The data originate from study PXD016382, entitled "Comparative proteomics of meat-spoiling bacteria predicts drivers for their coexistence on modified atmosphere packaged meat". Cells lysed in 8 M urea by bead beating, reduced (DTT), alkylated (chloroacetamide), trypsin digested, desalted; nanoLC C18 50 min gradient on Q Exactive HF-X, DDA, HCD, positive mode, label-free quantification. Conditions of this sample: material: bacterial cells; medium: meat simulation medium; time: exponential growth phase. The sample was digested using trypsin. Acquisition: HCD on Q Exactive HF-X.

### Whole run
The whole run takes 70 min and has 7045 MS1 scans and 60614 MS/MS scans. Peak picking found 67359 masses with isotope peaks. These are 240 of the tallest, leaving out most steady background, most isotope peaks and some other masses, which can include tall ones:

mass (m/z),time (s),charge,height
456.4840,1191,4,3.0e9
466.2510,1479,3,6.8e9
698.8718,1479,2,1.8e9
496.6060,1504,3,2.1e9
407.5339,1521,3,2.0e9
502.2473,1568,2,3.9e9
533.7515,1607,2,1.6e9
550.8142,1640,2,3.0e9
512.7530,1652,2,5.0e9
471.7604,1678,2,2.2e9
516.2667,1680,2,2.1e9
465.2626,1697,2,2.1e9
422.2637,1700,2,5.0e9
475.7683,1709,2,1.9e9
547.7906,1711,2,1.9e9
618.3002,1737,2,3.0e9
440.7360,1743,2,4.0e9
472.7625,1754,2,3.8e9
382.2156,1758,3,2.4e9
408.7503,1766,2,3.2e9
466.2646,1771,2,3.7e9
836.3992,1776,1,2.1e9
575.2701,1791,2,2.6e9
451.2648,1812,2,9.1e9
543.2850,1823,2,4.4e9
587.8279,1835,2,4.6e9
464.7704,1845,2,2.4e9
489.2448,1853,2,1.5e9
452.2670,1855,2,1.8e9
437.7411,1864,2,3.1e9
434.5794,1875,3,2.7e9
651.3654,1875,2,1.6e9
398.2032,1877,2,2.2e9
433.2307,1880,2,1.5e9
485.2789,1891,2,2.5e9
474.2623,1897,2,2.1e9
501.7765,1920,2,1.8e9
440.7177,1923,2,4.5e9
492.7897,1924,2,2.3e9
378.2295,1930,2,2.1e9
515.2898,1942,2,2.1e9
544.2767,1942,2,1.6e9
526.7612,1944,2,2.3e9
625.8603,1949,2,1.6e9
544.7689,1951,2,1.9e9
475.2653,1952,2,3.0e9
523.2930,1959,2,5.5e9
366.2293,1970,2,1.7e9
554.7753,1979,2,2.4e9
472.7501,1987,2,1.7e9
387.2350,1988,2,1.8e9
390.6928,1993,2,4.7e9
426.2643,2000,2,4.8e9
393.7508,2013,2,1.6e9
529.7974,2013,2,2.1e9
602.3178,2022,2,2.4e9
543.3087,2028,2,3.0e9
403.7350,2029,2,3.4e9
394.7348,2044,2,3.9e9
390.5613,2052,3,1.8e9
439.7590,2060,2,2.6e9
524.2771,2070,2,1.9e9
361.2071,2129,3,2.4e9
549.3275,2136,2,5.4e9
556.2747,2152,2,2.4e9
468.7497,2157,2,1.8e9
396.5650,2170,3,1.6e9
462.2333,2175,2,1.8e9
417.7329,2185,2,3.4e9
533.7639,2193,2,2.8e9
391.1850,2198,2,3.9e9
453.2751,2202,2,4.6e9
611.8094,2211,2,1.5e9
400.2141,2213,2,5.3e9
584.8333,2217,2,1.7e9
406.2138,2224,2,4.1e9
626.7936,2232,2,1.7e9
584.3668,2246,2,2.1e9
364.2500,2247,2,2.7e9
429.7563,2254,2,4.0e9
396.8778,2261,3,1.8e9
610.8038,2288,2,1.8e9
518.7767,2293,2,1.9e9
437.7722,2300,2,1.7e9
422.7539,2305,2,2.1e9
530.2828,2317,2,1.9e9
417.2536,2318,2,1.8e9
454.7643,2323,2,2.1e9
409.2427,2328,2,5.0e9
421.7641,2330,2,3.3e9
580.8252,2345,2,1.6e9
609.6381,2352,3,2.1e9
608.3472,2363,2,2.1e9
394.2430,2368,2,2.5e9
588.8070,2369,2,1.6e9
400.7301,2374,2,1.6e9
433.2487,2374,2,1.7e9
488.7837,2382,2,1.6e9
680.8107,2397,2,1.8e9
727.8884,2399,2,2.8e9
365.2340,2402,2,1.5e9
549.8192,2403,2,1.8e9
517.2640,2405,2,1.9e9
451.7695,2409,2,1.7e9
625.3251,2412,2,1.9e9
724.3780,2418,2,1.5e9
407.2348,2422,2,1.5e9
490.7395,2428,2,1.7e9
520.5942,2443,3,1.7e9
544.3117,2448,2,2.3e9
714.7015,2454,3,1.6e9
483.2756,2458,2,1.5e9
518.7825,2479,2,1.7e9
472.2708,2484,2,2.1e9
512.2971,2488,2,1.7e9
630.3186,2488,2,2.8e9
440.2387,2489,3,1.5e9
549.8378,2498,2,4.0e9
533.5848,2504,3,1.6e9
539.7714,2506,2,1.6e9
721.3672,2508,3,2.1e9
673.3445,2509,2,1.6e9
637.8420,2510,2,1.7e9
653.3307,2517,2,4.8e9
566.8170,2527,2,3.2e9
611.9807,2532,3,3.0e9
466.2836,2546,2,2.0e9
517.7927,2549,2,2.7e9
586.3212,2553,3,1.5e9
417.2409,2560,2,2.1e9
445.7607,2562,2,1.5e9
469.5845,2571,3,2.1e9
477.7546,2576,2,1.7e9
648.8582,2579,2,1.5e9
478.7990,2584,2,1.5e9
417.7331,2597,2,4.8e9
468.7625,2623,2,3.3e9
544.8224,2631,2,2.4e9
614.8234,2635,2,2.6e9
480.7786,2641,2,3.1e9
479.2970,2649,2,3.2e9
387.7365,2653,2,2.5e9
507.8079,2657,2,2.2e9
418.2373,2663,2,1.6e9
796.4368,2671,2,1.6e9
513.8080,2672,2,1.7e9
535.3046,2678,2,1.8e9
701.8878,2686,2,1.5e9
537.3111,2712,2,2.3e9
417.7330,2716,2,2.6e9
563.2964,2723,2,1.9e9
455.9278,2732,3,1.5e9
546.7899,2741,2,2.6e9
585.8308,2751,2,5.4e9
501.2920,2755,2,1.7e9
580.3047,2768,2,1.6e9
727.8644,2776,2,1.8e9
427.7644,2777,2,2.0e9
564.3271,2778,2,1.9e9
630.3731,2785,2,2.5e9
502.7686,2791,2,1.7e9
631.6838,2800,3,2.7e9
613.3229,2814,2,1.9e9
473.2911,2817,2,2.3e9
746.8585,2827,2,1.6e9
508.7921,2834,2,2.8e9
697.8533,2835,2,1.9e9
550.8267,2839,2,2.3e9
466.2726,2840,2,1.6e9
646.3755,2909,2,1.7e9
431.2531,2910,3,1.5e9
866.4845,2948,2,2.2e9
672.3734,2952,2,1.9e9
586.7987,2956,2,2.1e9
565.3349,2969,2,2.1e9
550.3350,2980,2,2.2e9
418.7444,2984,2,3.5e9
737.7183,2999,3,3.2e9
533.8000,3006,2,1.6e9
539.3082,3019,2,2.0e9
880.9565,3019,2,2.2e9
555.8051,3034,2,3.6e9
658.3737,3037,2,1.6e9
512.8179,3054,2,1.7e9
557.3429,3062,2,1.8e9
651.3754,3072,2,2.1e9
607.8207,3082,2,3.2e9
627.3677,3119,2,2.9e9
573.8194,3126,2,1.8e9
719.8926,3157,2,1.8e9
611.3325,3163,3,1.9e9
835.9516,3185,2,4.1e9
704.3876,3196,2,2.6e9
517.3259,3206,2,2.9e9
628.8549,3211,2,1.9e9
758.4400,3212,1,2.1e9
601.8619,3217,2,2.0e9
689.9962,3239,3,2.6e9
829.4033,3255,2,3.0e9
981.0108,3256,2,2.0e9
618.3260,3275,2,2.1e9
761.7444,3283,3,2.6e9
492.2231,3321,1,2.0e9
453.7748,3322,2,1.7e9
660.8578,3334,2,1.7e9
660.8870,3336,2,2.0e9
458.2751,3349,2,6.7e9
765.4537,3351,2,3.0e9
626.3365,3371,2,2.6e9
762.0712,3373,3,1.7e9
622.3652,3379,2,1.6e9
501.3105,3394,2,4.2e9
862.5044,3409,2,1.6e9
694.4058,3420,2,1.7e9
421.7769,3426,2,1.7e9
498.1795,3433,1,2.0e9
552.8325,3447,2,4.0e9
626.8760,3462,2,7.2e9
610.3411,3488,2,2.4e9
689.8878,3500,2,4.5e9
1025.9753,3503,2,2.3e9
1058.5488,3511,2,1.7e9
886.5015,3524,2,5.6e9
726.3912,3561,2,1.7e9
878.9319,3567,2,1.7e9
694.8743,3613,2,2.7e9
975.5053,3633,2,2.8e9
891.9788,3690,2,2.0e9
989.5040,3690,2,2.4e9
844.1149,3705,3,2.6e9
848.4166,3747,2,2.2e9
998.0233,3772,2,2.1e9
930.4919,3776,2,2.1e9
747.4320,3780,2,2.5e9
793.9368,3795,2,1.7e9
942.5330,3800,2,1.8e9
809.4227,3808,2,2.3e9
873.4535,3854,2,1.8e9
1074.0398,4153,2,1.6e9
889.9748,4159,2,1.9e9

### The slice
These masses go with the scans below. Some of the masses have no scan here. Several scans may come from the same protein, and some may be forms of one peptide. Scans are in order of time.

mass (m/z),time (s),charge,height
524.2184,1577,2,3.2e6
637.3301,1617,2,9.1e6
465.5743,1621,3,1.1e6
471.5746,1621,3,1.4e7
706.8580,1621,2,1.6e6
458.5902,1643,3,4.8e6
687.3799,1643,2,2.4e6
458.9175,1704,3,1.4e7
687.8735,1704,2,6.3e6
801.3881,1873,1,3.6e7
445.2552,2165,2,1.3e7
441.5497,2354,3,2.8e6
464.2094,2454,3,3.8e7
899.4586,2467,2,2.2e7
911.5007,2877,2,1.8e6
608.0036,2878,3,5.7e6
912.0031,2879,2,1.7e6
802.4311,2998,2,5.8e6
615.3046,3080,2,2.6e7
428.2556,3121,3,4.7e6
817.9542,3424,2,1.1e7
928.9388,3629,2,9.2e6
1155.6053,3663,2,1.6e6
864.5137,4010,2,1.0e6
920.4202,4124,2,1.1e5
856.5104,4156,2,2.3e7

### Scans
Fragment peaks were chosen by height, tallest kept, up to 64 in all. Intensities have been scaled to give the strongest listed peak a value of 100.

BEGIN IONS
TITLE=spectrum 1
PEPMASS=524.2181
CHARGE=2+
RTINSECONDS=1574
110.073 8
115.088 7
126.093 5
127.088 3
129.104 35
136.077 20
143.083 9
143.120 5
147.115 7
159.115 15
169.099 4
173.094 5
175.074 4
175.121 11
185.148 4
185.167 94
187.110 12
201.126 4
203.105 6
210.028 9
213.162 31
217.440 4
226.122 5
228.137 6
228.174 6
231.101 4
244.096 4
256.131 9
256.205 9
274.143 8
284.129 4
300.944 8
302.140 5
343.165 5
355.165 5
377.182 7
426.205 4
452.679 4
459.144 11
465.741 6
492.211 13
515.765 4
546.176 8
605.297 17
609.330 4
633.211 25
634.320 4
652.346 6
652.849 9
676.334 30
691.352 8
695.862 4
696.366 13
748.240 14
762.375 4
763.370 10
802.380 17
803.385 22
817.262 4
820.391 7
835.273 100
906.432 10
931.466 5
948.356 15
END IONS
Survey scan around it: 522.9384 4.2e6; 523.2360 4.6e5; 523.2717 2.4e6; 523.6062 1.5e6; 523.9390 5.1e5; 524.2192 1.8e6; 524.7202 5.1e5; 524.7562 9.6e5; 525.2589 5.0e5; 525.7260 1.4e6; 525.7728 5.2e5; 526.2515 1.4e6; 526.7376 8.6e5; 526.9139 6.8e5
Best hit: no reliable match

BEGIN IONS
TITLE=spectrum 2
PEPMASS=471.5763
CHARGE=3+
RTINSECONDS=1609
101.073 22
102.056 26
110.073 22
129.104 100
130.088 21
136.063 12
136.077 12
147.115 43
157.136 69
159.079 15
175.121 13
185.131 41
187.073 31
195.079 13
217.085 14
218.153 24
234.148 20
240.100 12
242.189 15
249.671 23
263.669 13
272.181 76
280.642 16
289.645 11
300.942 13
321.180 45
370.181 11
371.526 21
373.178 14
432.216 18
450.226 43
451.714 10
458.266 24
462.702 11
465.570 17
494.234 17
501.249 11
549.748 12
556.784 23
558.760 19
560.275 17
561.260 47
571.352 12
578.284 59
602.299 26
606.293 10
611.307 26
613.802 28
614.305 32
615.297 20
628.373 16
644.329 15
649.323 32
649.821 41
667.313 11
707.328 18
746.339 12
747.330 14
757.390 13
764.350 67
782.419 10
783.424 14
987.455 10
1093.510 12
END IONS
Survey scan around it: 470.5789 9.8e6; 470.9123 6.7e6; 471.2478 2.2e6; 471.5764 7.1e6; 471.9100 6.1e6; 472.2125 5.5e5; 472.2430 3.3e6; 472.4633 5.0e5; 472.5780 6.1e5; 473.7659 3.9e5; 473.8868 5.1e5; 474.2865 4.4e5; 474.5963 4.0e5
Best hit: QTAPIYHSNEPR - 90%
Fragment ions:
mz,ion
102.056,imm. E
602.299,y5
556.784,y9(2+)
110.073,imm. H
101.073,a1
371.526,y9(3+)
465.570,prec-H2O(3+)
175.121,y1
136.077,imm. Y
370.181,y6(2+)
451.714,y7(2+)

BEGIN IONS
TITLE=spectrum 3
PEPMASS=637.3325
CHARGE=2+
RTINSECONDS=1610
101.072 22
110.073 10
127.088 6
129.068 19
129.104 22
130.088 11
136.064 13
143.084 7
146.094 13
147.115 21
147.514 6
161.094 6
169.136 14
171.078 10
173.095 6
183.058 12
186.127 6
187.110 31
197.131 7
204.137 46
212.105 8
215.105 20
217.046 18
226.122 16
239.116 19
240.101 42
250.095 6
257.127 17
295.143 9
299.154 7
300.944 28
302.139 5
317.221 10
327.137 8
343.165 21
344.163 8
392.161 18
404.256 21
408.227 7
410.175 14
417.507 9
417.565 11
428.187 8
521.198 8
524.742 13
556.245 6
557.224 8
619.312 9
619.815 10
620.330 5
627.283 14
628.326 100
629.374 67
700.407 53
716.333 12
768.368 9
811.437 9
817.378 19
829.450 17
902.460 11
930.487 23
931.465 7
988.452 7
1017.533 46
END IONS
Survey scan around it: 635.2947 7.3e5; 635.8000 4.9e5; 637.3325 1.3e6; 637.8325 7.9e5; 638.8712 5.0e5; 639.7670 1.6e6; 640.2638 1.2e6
Best hit: QQSTEAPQSIGK - 99%
Fragment ions:
mz,ion
628.326,prec-H2O(2+)
629.374,y6
700.407,y7
204.137,y2
1017.533,y10
240.101,b2-NH3
187.110,y2-NH3
930.487,y9
101.072,a1
129.104,y1-H2O
404.256,y4
147.115,y1
239.116,b2-H2O
257.127,b2
829.450,y8
226.122,int PQ
627.283,b6-H2O
130.088,y1-NH3
317.221,y3
811.437,y8-H2O
327.137,b3-NH3
557.224,b5-NH3
344.163,b3
428.187,b4-NH3
186.127,y2-H2O
556.245,b5-H2O
302.139,int TEA

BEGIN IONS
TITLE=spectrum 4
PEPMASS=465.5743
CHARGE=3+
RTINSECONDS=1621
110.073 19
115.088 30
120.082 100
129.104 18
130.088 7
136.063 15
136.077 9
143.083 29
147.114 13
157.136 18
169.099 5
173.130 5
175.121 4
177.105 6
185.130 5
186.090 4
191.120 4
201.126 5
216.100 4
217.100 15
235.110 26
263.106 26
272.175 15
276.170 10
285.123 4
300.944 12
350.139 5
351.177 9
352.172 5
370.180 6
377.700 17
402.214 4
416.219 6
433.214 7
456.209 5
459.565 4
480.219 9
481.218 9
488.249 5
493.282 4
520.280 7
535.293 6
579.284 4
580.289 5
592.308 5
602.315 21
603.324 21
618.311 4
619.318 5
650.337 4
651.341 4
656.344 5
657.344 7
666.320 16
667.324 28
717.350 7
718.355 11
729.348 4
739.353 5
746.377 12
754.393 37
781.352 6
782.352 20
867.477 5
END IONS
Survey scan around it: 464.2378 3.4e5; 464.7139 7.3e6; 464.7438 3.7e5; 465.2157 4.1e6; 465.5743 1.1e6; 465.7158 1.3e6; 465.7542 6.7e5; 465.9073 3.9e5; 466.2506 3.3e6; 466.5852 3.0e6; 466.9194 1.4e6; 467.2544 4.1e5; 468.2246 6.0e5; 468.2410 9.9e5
Best hit: no confident match

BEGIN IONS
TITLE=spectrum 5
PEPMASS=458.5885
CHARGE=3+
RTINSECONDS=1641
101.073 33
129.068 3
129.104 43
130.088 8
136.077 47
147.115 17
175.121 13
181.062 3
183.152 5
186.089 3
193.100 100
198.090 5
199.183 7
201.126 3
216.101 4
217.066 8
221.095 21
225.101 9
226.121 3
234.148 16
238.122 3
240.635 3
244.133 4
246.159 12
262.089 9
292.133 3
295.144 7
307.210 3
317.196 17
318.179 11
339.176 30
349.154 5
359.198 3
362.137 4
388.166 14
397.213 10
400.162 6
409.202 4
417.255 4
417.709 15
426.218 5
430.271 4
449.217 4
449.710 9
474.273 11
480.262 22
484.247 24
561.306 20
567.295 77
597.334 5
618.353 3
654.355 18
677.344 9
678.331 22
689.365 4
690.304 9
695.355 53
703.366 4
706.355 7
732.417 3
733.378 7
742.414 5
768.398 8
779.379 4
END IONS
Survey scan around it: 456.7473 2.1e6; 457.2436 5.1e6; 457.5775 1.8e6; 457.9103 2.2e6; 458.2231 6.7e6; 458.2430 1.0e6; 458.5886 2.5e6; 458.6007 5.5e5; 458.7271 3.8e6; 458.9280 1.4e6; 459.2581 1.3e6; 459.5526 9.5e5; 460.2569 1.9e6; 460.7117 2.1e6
Best hit: IKVETNGASGVGNK - 90%
Fragment ions:
mz,ion
129.104,y1-H2O
561.306,y6
147.115,y1
318.179,y3
474.273,y5
130.088,y1-NH3
742.414,b7
417.255,y4
689.365,y8
244.133,y2-NH3
Looks chimeric with: GYQSYAAR (2+, m/z 458.22): y1 175.121, b2 221.095, y2 246.159, y3 317.196, b3 349.154, y4 480.262, y5 567.295, y6 695.355

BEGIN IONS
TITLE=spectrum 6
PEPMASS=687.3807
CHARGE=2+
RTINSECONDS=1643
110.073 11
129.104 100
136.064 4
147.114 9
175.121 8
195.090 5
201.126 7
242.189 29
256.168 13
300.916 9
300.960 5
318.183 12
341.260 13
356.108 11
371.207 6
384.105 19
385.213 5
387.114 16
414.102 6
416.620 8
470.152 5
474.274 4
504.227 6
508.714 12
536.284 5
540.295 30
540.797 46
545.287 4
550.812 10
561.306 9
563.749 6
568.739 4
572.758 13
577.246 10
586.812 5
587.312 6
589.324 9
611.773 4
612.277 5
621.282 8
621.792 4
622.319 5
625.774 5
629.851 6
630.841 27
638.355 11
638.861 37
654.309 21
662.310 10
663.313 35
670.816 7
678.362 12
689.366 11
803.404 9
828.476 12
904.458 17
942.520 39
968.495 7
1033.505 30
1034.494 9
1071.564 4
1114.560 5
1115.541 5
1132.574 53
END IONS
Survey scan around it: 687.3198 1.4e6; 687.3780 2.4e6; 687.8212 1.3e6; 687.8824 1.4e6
The same neutral mass as scan 5, at another charge and at about the same time. The peaks in common include scan 5's y1, y3, y5, y6 and y8.
Best hit: IKVETNGASGVGNK - 99%
Fragment ions:
mz,ion
129.104,y1-H2O
1132.574,y12
1033.505,y11
242.189,b2
630.841,y13(2+)
904.458,y10
341.260,b3
318.183,y3
689.366,y8
803.404,y9
561.306,y6
147.114,y1
622.319,y13-NH3(2+)
1115.541,y12-NH3
1114.560,y12-H2O
474.274,y5

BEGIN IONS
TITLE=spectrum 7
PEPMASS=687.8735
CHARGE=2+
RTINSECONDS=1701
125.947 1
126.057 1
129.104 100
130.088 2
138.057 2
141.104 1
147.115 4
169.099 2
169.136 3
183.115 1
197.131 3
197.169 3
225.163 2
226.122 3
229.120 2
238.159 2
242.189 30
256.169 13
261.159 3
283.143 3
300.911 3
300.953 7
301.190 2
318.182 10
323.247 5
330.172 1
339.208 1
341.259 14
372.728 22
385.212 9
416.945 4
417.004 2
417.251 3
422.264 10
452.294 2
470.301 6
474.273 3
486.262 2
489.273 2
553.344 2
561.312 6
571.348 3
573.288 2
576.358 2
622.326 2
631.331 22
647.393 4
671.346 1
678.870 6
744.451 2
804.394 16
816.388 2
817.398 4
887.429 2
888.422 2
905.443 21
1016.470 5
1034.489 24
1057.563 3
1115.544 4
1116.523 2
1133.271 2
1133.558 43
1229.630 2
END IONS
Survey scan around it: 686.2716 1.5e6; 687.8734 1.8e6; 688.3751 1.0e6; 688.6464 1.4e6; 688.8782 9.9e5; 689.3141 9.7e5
Against scan 6, this peptide measures about 0.99 Da heavier. The peaks in common include scan 6's b2, b3, y1, y3 and y5. Shifted by that mass, divided by the ion's charge: that scan's y9 to 804.394, y10 to 905.443, y11 to 1034.489, y12 to 1133.558, y13(2+) to 631.331.
Best hit: IKVETN[Deamidated]GASGVGNK - 90%
Fragment ions:
mz,ion
129.104,y1-H2O
1133.558,y12
242.189,b2
1034.489,y11
631.331,y13(2+)
905.443,y10
804.394,y9
341.259,b3
318.182,y3
678.870,prec-H2O(2+)
470.301,b4
1016.470,y11-H2O
323.247,b3-H2O
147.115,y1
1115.544,y12-H2O
261.159,y2
474.273,y5
417.251,y4
571.348,b5
1057.563,b11
553.344,b5-H2O
1116.523,y12-NH3
888.422,y10-NH3
229.120,int VE
225.163,b2-NH3
130.088,y1-NH3
452.294,b4-H2O
887.429,y10-H2O
622.326,y13-H2O(2+)
330.172,int VET

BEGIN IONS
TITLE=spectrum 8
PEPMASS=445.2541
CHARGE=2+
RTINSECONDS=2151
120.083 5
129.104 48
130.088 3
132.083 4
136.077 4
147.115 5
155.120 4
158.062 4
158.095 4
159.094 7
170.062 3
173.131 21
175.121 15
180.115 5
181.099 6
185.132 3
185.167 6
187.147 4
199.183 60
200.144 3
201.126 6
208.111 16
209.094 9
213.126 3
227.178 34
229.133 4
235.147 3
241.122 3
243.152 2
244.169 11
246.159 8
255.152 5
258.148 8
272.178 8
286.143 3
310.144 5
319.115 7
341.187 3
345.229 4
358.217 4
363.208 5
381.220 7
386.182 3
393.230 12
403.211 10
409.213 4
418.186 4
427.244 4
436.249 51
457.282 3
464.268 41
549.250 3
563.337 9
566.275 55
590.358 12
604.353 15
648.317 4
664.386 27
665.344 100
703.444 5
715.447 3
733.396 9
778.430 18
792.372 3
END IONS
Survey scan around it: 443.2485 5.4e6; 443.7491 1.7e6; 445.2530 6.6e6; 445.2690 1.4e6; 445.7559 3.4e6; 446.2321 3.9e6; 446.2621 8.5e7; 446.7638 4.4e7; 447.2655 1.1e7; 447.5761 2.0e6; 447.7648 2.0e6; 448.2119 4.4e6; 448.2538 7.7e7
Best hit: QPTVAFAR - 99%
Fragment ions:
mz,ion
436.249,prec-H2O(2+)
464.268,y4
664.386,y6
208.111,b2-H2O
175.121,y1
393.230,y3
209.094,b2-NH3
563.337,y5
246.159,y2
381.220,y7(2+)
310.144,b3-NH3
120.083,imm. F
409.213,b4-NH3
158.095,y1-NH3
229.133,y2-NH3

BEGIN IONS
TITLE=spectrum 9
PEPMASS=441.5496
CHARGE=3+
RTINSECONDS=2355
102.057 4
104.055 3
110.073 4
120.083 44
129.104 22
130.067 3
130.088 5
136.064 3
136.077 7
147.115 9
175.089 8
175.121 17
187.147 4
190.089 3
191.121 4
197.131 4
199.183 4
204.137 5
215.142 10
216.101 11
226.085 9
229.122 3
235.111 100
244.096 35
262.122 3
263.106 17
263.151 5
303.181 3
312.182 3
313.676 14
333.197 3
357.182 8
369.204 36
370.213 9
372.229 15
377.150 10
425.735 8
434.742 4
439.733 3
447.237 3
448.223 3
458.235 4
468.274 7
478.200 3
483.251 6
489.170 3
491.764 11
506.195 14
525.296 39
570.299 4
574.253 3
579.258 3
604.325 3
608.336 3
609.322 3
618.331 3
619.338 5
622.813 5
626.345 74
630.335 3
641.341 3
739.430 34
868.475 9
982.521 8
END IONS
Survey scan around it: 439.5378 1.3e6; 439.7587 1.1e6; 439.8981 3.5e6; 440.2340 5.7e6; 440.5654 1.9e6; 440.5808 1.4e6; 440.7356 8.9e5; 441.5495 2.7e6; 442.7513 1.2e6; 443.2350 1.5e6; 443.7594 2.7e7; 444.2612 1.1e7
Best hit: unassigned

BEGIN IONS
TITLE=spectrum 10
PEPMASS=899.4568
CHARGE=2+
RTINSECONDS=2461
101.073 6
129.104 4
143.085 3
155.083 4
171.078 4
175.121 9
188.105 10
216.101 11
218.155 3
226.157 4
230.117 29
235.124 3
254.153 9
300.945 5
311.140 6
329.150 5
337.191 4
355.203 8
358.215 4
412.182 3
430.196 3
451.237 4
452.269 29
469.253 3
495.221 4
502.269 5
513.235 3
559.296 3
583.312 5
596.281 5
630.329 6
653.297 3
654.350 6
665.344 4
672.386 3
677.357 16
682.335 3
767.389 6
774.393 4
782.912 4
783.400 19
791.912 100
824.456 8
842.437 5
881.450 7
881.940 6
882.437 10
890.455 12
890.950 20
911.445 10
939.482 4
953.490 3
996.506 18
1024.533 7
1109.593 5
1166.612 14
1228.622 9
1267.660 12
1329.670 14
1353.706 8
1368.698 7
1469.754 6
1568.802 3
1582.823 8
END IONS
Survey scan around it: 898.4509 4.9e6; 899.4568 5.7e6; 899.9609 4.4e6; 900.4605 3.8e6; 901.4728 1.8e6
Best hit: EAQTTTGLGDGIAMPHAK - 99%
Fragment ions:
mz,ion
452.269,y4
890.950,prec-NH3(2+)
996.506,y10
1166.612,y12
890.455,prec-H2O(2+)
1267.660,y13
824.456,y8
1368.698,y14
654.350,y6
101.073,imm. Q
311.140,b3-H2O
1469.754,y15
329.150,b3
583.312,y5
1109.593,y11
129.104,y1-H2O
939.482,y9
430.196,b4
513.235,b5-H2O
412.182,b4-H2O
218.155,y2

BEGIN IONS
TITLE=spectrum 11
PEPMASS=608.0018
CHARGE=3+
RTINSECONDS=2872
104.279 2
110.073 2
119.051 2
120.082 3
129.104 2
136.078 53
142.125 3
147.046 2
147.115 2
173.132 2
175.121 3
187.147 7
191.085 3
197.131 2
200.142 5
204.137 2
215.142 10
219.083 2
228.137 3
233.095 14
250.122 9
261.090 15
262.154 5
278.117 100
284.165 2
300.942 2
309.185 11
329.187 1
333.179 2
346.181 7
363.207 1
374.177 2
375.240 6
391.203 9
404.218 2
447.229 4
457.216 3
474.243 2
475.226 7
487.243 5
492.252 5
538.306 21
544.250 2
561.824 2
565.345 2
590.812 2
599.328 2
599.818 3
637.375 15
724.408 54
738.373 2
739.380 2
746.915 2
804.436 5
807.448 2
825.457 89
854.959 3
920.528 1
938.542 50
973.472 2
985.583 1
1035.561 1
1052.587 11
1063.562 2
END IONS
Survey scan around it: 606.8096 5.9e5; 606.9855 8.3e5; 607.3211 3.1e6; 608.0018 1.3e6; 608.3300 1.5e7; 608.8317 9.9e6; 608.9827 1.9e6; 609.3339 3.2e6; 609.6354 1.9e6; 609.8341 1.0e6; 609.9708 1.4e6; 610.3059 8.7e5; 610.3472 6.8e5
Best hit: LTDADIAHAQGVIIAADK - 90%
Fragment ions:
mz,ion
215.142,b2
187.147,a2
804.436,y16(2+)
854.959,y17(2+)
333.179,y3
147.115,y1
561.824,y11(2+)
404.218,y4
129.104,y1-H2O
746.915,y15(2+)
197.131,b2-H2O
110.073,imm. H
985.583,y10
Looks chimeric with: YNITSVYLSR (2+, m/z 608.33): y1 175.121, y2 262.154, b2 278.117, y3 375.240, b3 391.203, b4 492.252, y4 538.306, y5 637.375, y6 724.408, y7 825.457, y8 938.542, y9 1052.587

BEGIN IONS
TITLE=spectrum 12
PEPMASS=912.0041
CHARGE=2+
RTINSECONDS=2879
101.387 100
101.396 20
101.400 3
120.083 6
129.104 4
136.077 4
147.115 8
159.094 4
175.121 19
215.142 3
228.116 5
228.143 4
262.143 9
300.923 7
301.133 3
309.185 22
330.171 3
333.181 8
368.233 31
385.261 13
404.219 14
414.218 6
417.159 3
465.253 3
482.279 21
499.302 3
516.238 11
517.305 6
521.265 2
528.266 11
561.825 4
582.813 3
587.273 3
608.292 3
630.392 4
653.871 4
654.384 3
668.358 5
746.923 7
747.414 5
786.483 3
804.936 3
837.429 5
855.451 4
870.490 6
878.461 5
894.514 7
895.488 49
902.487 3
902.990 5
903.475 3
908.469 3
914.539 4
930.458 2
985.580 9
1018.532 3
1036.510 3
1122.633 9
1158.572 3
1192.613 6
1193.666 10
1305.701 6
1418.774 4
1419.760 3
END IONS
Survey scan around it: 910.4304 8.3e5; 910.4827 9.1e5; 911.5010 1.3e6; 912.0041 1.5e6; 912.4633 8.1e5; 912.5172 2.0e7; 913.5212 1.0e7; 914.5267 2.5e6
Best hit: LTDADIAHAQGVIIAADK at M+1 - 99%
Fragment ions:
mz,ion
404.219,y4
516.238,b5
1122.633,y11
985.580,y10
262.143,y2
147.115,y1
333.181,y3
746.923,y15(2+)
517.305,y5
1192.613,b12
1305.701,b13
902.990,prec-NH3(2+)
837.429,b8
914.539,y9
1418.774,b14
630.392,y6
129.104,y1-H2O
561.825,y11(2+)
902.487,prec-H2O(2+)
786.483,y8
330.171,b3
1036.510,b10
215.142,b2

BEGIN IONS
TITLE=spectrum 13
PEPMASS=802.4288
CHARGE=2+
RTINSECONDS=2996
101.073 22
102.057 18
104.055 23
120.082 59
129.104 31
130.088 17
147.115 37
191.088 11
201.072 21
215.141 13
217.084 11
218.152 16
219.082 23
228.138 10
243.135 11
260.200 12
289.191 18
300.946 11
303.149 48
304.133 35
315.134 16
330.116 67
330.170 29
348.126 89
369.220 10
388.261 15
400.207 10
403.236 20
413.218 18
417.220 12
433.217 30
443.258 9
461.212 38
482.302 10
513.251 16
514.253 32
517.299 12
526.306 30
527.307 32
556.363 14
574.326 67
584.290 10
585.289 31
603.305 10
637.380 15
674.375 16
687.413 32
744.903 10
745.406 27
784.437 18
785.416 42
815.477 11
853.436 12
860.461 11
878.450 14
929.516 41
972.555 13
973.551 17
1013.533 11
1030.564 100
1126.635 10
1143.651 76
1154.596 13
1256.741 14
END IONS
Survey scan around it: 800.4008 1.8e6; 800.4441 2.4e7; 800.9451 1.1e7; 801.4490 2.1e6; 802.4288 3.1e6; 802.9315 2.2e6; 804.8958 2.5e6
Best hit: MSEILTNQIGEQLK - 99%
Fragment ions:
mz,ion
1030.564,y9
348.126,b3
1143.651,y10
574.326,y5
330.116,b3-H2O
929.516,y8
461.212,b4
147.115,y1
687.413,y6
129.104,y1-H2O
433.217,a4
330.170,int SEI
104.055,imm. M
219.082,b2
101.073,imm. Q
201.072,b2-H2O
413.218,int NQIG
102.057,imm. E
130.088,y1-NH3
315.134,int GEQ
388.261,y3
1256.741,y11
215.141,int LT
260.200,y2
517.299,y4
243.135,int EI
815.477,y7
217.084,int SE
191.088,a2
1013.533,y9-NH3
443.258,int SEIL

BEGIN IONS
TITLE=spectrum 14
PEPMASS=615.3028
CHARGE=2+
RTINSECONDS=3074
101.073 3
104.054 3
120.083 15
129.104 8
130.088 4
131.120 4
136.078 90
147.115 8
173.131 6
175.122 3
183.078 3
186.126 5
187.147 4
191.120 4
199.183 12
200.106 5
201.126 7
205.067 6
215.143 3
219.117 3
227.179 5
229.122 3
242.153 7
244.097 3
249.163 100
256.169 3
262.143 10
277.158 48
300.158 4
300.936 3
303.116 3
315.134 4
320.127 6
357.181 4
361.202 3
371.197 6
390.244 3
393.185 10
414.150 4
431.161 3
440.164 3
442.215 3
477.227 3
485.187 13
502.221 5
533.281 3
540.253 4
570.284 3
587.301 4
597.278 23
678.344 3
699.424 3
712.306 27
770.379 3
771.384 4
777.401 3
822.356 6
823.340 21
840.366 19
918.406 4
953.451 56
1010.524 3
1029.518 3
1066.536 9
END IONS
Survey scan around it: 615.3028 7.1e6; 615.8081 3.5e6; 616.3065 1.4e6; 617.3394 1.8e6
Best hit: YLLQDGFMDK - 99%
Fragment ions:
mz,ion
249.163,a2
136.078,imm. Y
953.451,y8
277.158,b2
712.306,y6
597.278,y5
823.340,y7-NH3
840.366,y7
120.083,imm. F
199.183,int LL-CO
393.185,y3
262.143,y2
1066.536,y9
129.104,y1-H2O
147.115,y1
242.153,int LQ
320.127,int DGF
822.356,y7-H2O
227.179,int LL
540.253,y4
357.181,int LQD
130.088,y1-NH3
101.073,imm. Q
390.244,b3
104.054,imm. M
244.097,int QD
477.227,y8(2+)

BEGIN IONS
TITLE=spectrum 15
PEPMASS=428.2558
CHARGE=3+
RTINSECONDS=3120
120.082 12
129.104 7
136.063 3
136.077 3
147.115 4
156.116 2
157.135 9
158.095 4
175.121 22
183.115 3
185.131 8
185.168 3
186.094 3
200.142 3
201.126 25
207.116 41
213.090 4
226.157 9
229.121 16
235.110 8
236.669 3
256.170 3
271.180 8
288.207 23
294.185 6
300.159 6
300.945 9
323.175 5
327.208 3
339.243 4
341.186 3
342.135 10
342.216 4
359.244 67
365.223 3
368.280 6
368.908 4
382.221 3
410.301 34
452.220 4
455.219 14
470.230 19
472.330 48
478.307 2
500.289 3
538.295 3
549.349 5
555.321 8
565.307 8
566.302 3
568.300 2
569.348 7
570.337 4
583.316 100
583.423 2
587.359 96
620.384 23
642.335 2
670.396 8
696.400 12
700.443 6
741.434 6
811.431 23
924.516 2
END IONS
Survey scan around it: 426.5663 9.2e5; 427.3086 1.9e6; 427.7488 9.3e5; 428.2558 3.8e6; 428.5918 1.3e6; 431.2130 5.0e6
Best hit: KPDELIDLALR - 99%
Fragment ions:
mz,ion
583.316,b5
587.359,y5
359.244,y3
472.330,y4
201.126,int ID-CO
811.431,b7
288.207,y2
175.121,y1
470.230,b4
229.121,int ID
455.219,int PDEL
696.400,b6
342.135,int PDE
157.135,int LA-CO
226.157,b2
185.131,int LA
271.180,y2-NH3
565.307,b5-H2O
555.321,a5
569.348,y5-H2O
700.443,y6
294.185,y5(2+)
300.159,int DLA
323.175,b3-H2O
452.220,b4-H2O
342.216,y3-NH3
158.095,y1-NH3
213.090,int PD
570.337,y5-NH3
341.186,b3
236.669,y4(2+)
924.516,b8

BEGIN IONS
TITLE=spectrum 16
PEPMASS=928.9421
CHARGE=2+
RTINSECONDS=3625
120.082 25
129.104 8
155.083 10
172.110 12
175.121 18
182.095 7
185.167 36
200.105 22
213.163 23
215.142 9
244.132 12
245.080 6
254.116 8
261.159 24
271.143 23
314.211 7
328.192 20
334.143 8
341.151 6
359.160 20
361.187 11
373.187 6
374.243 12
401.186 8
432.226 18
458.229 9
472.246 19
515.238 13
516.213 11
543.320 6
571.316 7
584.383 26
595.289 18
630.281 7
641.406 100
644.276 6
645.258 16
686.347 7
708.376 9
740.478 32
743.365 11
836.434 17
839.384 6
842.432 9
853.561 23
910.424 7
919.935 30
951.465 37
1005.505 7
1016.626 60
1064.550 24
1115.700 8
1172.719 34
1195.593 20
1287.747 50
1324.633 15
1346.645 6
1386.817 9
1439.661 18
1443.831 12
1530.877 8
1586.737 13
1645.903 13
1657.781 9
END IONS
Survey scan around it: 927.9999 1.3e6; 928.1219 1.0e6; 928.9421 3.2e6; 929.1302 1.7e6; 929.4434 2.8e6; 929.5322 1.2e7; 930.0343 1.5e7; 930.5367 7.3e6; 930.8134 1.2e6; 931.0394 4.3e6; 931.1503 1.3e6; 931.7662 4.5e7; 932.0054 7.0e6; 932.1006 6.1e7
Best hit: QAAFDEMIDQLYAADR - 99%
Fragment ions:
mz,ion
951.465,y8
919.935,prec-H2O(2+)
120.082,imm. F
1064.550,y9
271.143,b3
200.105,b2
1195.593,y10
432.226,y4
595.289,y5
175.121,y1
1439.661,y12
836.434,y7
645.258,b6-NH3
1324.633,y11
1586.737,y13
172.110,a2
361.187,y3
516.213,b5-NH3
1657.781,y14
708.376,y6
401.186,b4-NH3
254.116,b3-NH3
334.143,int AFD
182.095,b2-H2O
644.276,b6-H2O
Looks chimeric with: VLDSGVDGVYLVGPLLNK (2+, m/z 929.53): b2 213.163, y2 261.159, b3 328.192, y3 374.243, b5 472.246, b6 571.316, y5 584.383, y6 641.406, b7 686.347, y7 740.478, b8 743.365, b9 842.432, y8 853.561, b10 1005.505, y9 1016.626, y10 1115.700, y11 1172.719, y12 1287.747, y13 1386.817, y14 1443.831, y15 1530.877, y16 1645.903

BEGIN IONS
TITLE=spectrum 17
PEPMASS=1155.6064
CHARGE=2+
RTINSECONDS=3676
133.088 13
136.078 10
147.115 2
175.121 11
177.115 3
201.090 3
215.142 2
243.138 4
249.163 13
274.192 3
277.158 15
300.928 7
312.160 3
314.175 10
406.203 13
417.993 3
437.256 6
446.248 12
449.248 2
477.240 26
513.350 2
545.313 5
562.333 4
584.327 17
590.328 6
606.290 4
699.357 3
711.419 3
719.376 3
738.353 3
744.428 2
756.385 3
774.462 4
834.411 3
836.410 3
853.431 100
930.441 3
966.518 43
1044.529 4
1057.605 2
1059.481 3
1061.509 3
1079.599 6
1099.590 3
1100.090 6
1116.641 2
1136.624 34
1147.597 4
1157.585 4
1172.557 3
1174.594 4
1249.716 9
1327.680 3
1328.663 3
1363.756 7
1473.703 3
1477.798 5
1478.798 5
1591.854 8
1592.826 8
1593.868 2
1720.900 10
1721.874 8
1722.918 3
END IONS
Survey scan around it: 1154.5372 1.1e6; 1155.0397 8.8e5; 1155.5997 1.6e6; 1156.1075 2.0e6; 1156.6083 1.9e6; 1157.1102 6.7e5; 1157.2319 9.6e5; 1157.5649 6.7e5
Best hit: YLEAIENNNLGILPGDFYVR - 99%
Fragment ions:
mz,ion
853.431,y7
966.518,y8
1136.624,y10
477.240,b4
584.327,y4
277.158,b2
249.163,a2
406.203,b3
175.121,y1
314.175,int LEA
136.078,imm. Y
1720.900,y15
1249.716,y11
1591.854,y14
1363.756,y12
590.328,b5
1079.599,y9
437.256,y3
1478.798,y13 M+1
1477.798,y13
243.138,int LE
1174.594,b10
562.333,a5
201.090,int EA
756.385,y6
719.376,b6
1327.680,b12-NH3
274.192,y2
1061.509,b9
699.357,y5
836.410,y7-NH3
930.441,b8-NH3
449.248,a4
215.142,int LE-CO

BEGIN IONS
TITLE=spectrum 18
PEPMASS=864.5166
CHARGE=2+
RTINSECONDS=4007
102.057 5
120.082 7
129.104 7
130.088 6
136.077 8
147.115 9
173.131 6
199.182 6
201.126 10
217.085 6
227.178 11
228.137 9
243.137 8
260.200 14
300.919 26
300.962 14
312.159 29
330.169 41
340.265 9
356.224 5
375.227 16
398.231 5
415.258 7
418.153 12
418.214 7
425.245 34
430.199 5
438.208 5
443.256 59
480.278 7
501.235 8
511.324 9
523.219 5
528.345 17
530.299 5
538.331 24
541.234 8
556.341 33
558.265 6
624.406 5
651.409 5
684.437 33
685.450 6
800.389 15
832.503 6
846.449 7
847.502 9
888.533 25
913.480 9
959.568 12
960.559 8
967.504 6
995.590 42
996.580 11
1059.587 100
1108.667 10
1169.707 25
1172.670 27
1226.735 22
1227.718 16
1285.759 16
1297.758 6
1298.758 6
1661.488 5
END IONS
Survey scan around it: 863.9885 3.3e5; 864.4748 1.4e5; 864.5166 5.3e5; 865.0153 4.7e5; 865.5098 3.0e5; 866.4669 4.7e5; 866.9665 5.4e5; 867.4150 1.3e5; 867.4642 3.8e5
Best hit: ISELLLPDVM[Oxidation]LLDLK - 90%
Fragment ions:
mz,ion
1059.587,y9
443.256,b4
995.590,y9-CH4SO
330.169,b3
425.245,b4-H2O
556.341,b5
312.159,b3-H2O
1172.670,y10
538.331,b5-H2O
528.345,a5
375.227,y3
1285.759,y11
260.200,y2
227.178,int LL
201.126,b2
1108.667,y10-CH4SO
847.502,y7
147.115,y1
340.265,int LLL
243.137,int EL
129.104,y1-H2O
415.258,a4
217.085,int SE
199.182,int LL-CO
130.088,y1-NH3
832.503,prec-CH4SO(2+)
173.131,a2
651.409,b6-H2O
530.299,y9(2+)
102.057,imm. E
356.224,int ELL
Looks chimeric with: DSLNAGPLAGFPLVDLK (2+, m/z 863.99): b4 430.199, b5 501.235, y6 684.437, y8 888.533, y9 959.568, y11 1169.707, y12 1226.735

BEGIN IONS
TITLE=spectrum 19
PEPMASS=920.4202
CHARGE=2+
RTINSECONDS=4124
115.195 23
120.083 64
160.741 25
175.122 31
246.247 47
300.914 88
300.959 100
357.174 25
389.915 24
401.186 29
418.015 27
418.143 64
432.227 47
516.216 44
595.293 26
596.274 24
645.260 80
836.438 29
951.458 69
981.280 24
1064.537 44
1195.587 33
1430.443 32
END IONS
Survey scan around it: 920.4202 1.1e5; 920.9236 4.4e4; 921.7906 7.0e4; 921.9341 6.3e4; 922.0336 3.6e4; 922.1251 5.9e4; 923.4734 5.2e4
Compared with scan 16, this peptide measures about 17.04 Da lighter. Shared peaks include that scan's y1, y4, y5, y7, y8, y9 and y10.
Best hit: [Gln->pyro-Glu]-QAAFDEMIDQLYAADR - 90%
Fragment ions:
mz,ion
645.260,b6
951.458,y8
120.083,imm. F
432.227,y4
1064.537,y9
516.216,b5
1195.587,y10
175.122,y1
836.438,y7
401.186,b4
595.293,y5

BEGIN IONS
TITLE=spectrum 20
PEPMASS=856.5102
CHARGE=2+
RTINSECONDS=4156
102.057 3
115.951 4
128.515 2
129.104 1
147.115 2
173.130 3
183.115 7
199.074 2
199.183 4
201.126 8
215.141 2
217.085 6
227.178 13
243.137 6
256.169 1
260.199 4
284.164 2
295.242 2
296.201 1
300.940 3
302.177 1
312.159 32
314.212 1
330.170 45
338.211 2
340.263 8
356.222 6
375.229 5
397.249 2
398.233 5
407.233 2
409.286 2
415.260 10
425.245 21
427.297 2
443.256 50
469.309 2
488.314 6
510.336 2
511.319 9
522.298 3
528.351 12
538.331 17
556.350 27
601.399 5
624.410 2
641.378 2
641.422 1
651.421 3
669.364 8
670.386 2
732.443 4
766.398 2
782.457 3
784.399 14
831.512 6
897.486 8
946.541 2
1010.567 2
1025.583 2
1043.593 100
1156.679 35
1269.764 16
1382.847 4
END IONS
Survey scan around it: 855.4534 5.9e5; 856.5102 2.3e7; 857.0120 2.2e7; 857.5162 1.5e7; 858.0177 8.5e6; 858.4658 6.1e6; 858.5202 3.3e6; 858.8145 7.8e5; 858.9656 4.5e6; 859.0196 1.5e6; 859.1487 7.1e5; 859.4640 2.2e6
Relative to scan 18, the neutral mass is about 16.01 Da lighter. Recurring here: scan 18's b2, b3, b4, y1, y2 and y3. Moved by the same mass, divided by the ion's charge: that scan's y9 to 1043.593, y9(2+) to 522.298, y10 to 1156.679, y11 to 1269.764.
Best hit: ISELLLPDVMLLDLK - 99%
Fragment ions:
mz,ion
1043.593,y9
443.256,b4
330.170,b3
1156.679,y10
312.159,b3-H2O
425.245,b4-H2O
538.331,b5-H2O
1269.764,y11
227.178,int LL
415.260,a4
201.126,b2
340.263,int LLL
183.115,b2-H2O
488.314,y4
831.512,y7
243.137,int EL
356.222,int ELL
217.085,int SE
601.399,y5
375.229,y3
732.443,y6
1382.847,y12
199.183,int LL-CO
260.199,y2
522.298,y9(2+)
651.421,b6-H2O
102.057,imm. E
173.130,a2
338.211,int ELL-H2O
199.074,int SE-H2O
215.141,int EL-CO
946.541,y8
469.309,int ELLL
147.115,y1
1025.583,y9-H2O
129.104,y1-H2O
302.177,a3

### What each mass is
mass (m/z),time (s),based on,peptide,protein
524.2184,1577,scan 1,unknown,-
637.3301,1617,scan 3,QQSTEAPQSIGK,"PTS system, fructose-specific IIA component / PTS system, fructose-specific IIB component / PTS system, fructose-specific IIC component (A0ABM9V2H8)"
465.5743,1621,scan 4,unknown,-
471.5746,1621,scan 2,QTAPIYHSNEPR,"PTS system, fructose-specific IIA component / PTS system, fructose-specific IIB component / PTS system, fructose-specific IIC component (A0ABM9V2H8)"
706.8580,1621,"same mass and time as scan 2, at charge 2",QTAPIYHSNEPR,"PTS system, fructose-specific IIA component / PTS system, fructose-specific IIB component / PTS system, fructose-specific IIC component (A0ABM9V2H8)"
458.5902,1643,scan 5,IKVETNGASGVGNK,"PTS system, fructose-specific IIA component / PTS system, fructose-specific IIB component / PTS system, fructose-specific IIC component (A0ABM9V2H8)"
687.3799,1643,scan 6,IKVETNGASGVGNK,"PTS system, fructose-specific IIA component / PTS system, fructose-specific IIB component / PTS system, fructose-specific IIC component (A0ABM9V2H8)"
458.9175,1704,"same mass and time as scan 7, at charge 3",IKVETN[Deamidated]GASGVGNK,"PTS system, fructose-specific IIA component / PTS system, fructose-specific IIB component / PTS system, fructose-specific IIC component (A0ABM9V2H8)"
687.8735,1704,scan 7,IKVETN[Deamidated]GASGVGNK,"PTS system, fructose-specific IIA component / PTS system, fructose-specific IIB component / PTS system, fructose-specific IIC component (A0ABM9V2H8)"
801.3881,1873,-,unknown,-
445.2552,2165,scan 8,QPTVAFAR,"PTS system, fructose-specific IIA component / PTS system, fructose-specific IIB component / PTS system, fructose-specific IIC component (A0ABM9V2H8)"
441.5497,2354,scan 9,unknown,-
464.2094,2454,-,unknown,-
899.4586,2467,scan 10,EAQTTTGLGDGIAMPHAK,"PTS system, fructose-specific IIA component / PTS system, fructose-specific IIB component / PTS system, fructose-specific IIC component (A0ABM9V2H8)"
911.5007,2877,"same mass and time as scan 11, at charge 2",LTDADIAHAQGVIIAADK,"PTS system, fructose-specific IIA component / PTS system, fructose-specific IIB component / PTS system, fructose-specific IIC component (A0ABM9V2H8)"
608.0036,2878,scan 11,LTDADIAHAQGVIIAADK,"PTS system, fructose-specific IIA component / PTS system, fructose-specific IIB component / PTS system, fructose-specific IIC component (A0ABM9V2H8)"
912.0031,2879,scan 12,LTDADIAHAQGVIIAADK at M+1,"PTS system, fructose-specific IIA component / PTS system, fructose-specific IIB component / PTS system, fructose-specific IIC component (A0ABM9V2H8)"
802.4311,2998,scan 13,MSEILTNQIGEQLK,Transcriptional regulator in cluster with unspecified monosaccharide ABC transport system (A0ABP2B5E2)
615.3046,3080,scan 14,YLLQDGFMDK,"PTS system, fructose-specific IIA component / PTS system, fructose-specific IIB component / PTS system, fructose-specific IIC component (A0ABM9V2H8)"
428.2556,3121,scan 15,KPDELIDLALR,"PTS system, fructose-specific IIA component / PTS system, fructose-specific IIB component / PTS system, fructose-specific IIC component (A0ABM9V2H8)"
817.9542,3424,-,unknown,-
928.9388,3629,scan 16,QAAFDEMIDQLYAADR,"PTS system, fructose-specific IIA component / PTS system, fructose-specific IIB component / PTS system, fructose-specific IIC component (A0ABM9V2H8)"
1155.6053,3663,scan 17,YLEAIENNNLGILPGDFYVR,Transcriptional regulator in cluster with unspecified monosaccharide ABC transport system (A0ABP2B5E2)
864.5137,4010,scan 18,ISELLLPDVM[Oxidation]LLDLK,"PTS system, fructose-specific IIA component / PTS system, fructose-specific IIB component / PTS system, fructose-specific IIC component (A0ABM9V2H8)"
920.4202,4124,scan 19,[Gln->pyro-Glu]-QAAFDEMIDQLYAADR,"PTS system, fructose-specific IIA component / PTS system, fructose-specific IIB component / PTS system, fructose-specific IIC component (A0ABM9V2H8)"
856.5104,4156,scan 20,ISELLLPDVMLLDLK,"PTS system, fructose-specific IIA component / PTS system, fructose-specific IIB component / PTS system, fructose-specific IIC component (A0ABM9V2H8)"

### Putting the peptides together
- Scans 2, 3, 5, 6, 7, 8, 10, 11, 12, 14, 15, 16, 18, 19 and 20: 10 peptides of PTS system, fructose-specific IIA component / PTS system, fructose-specific IIB component / PTS system, fructose-specific IIC component (C122C_0427, A0ABM9V2H8). These scans cover residues 3-17, 22-37, 52-69, 75-82, 123-132, 196-227 and 250-284 of its 639 residues.
- Scans 13 and 17: 2 peptides of Transcriptional regulator in cluster with unspecified monosaccharide ABC transport system (C122C_0474, A0ABP2B5E2). These scans cover residues 1-14 and 37-56 of its 292 residues.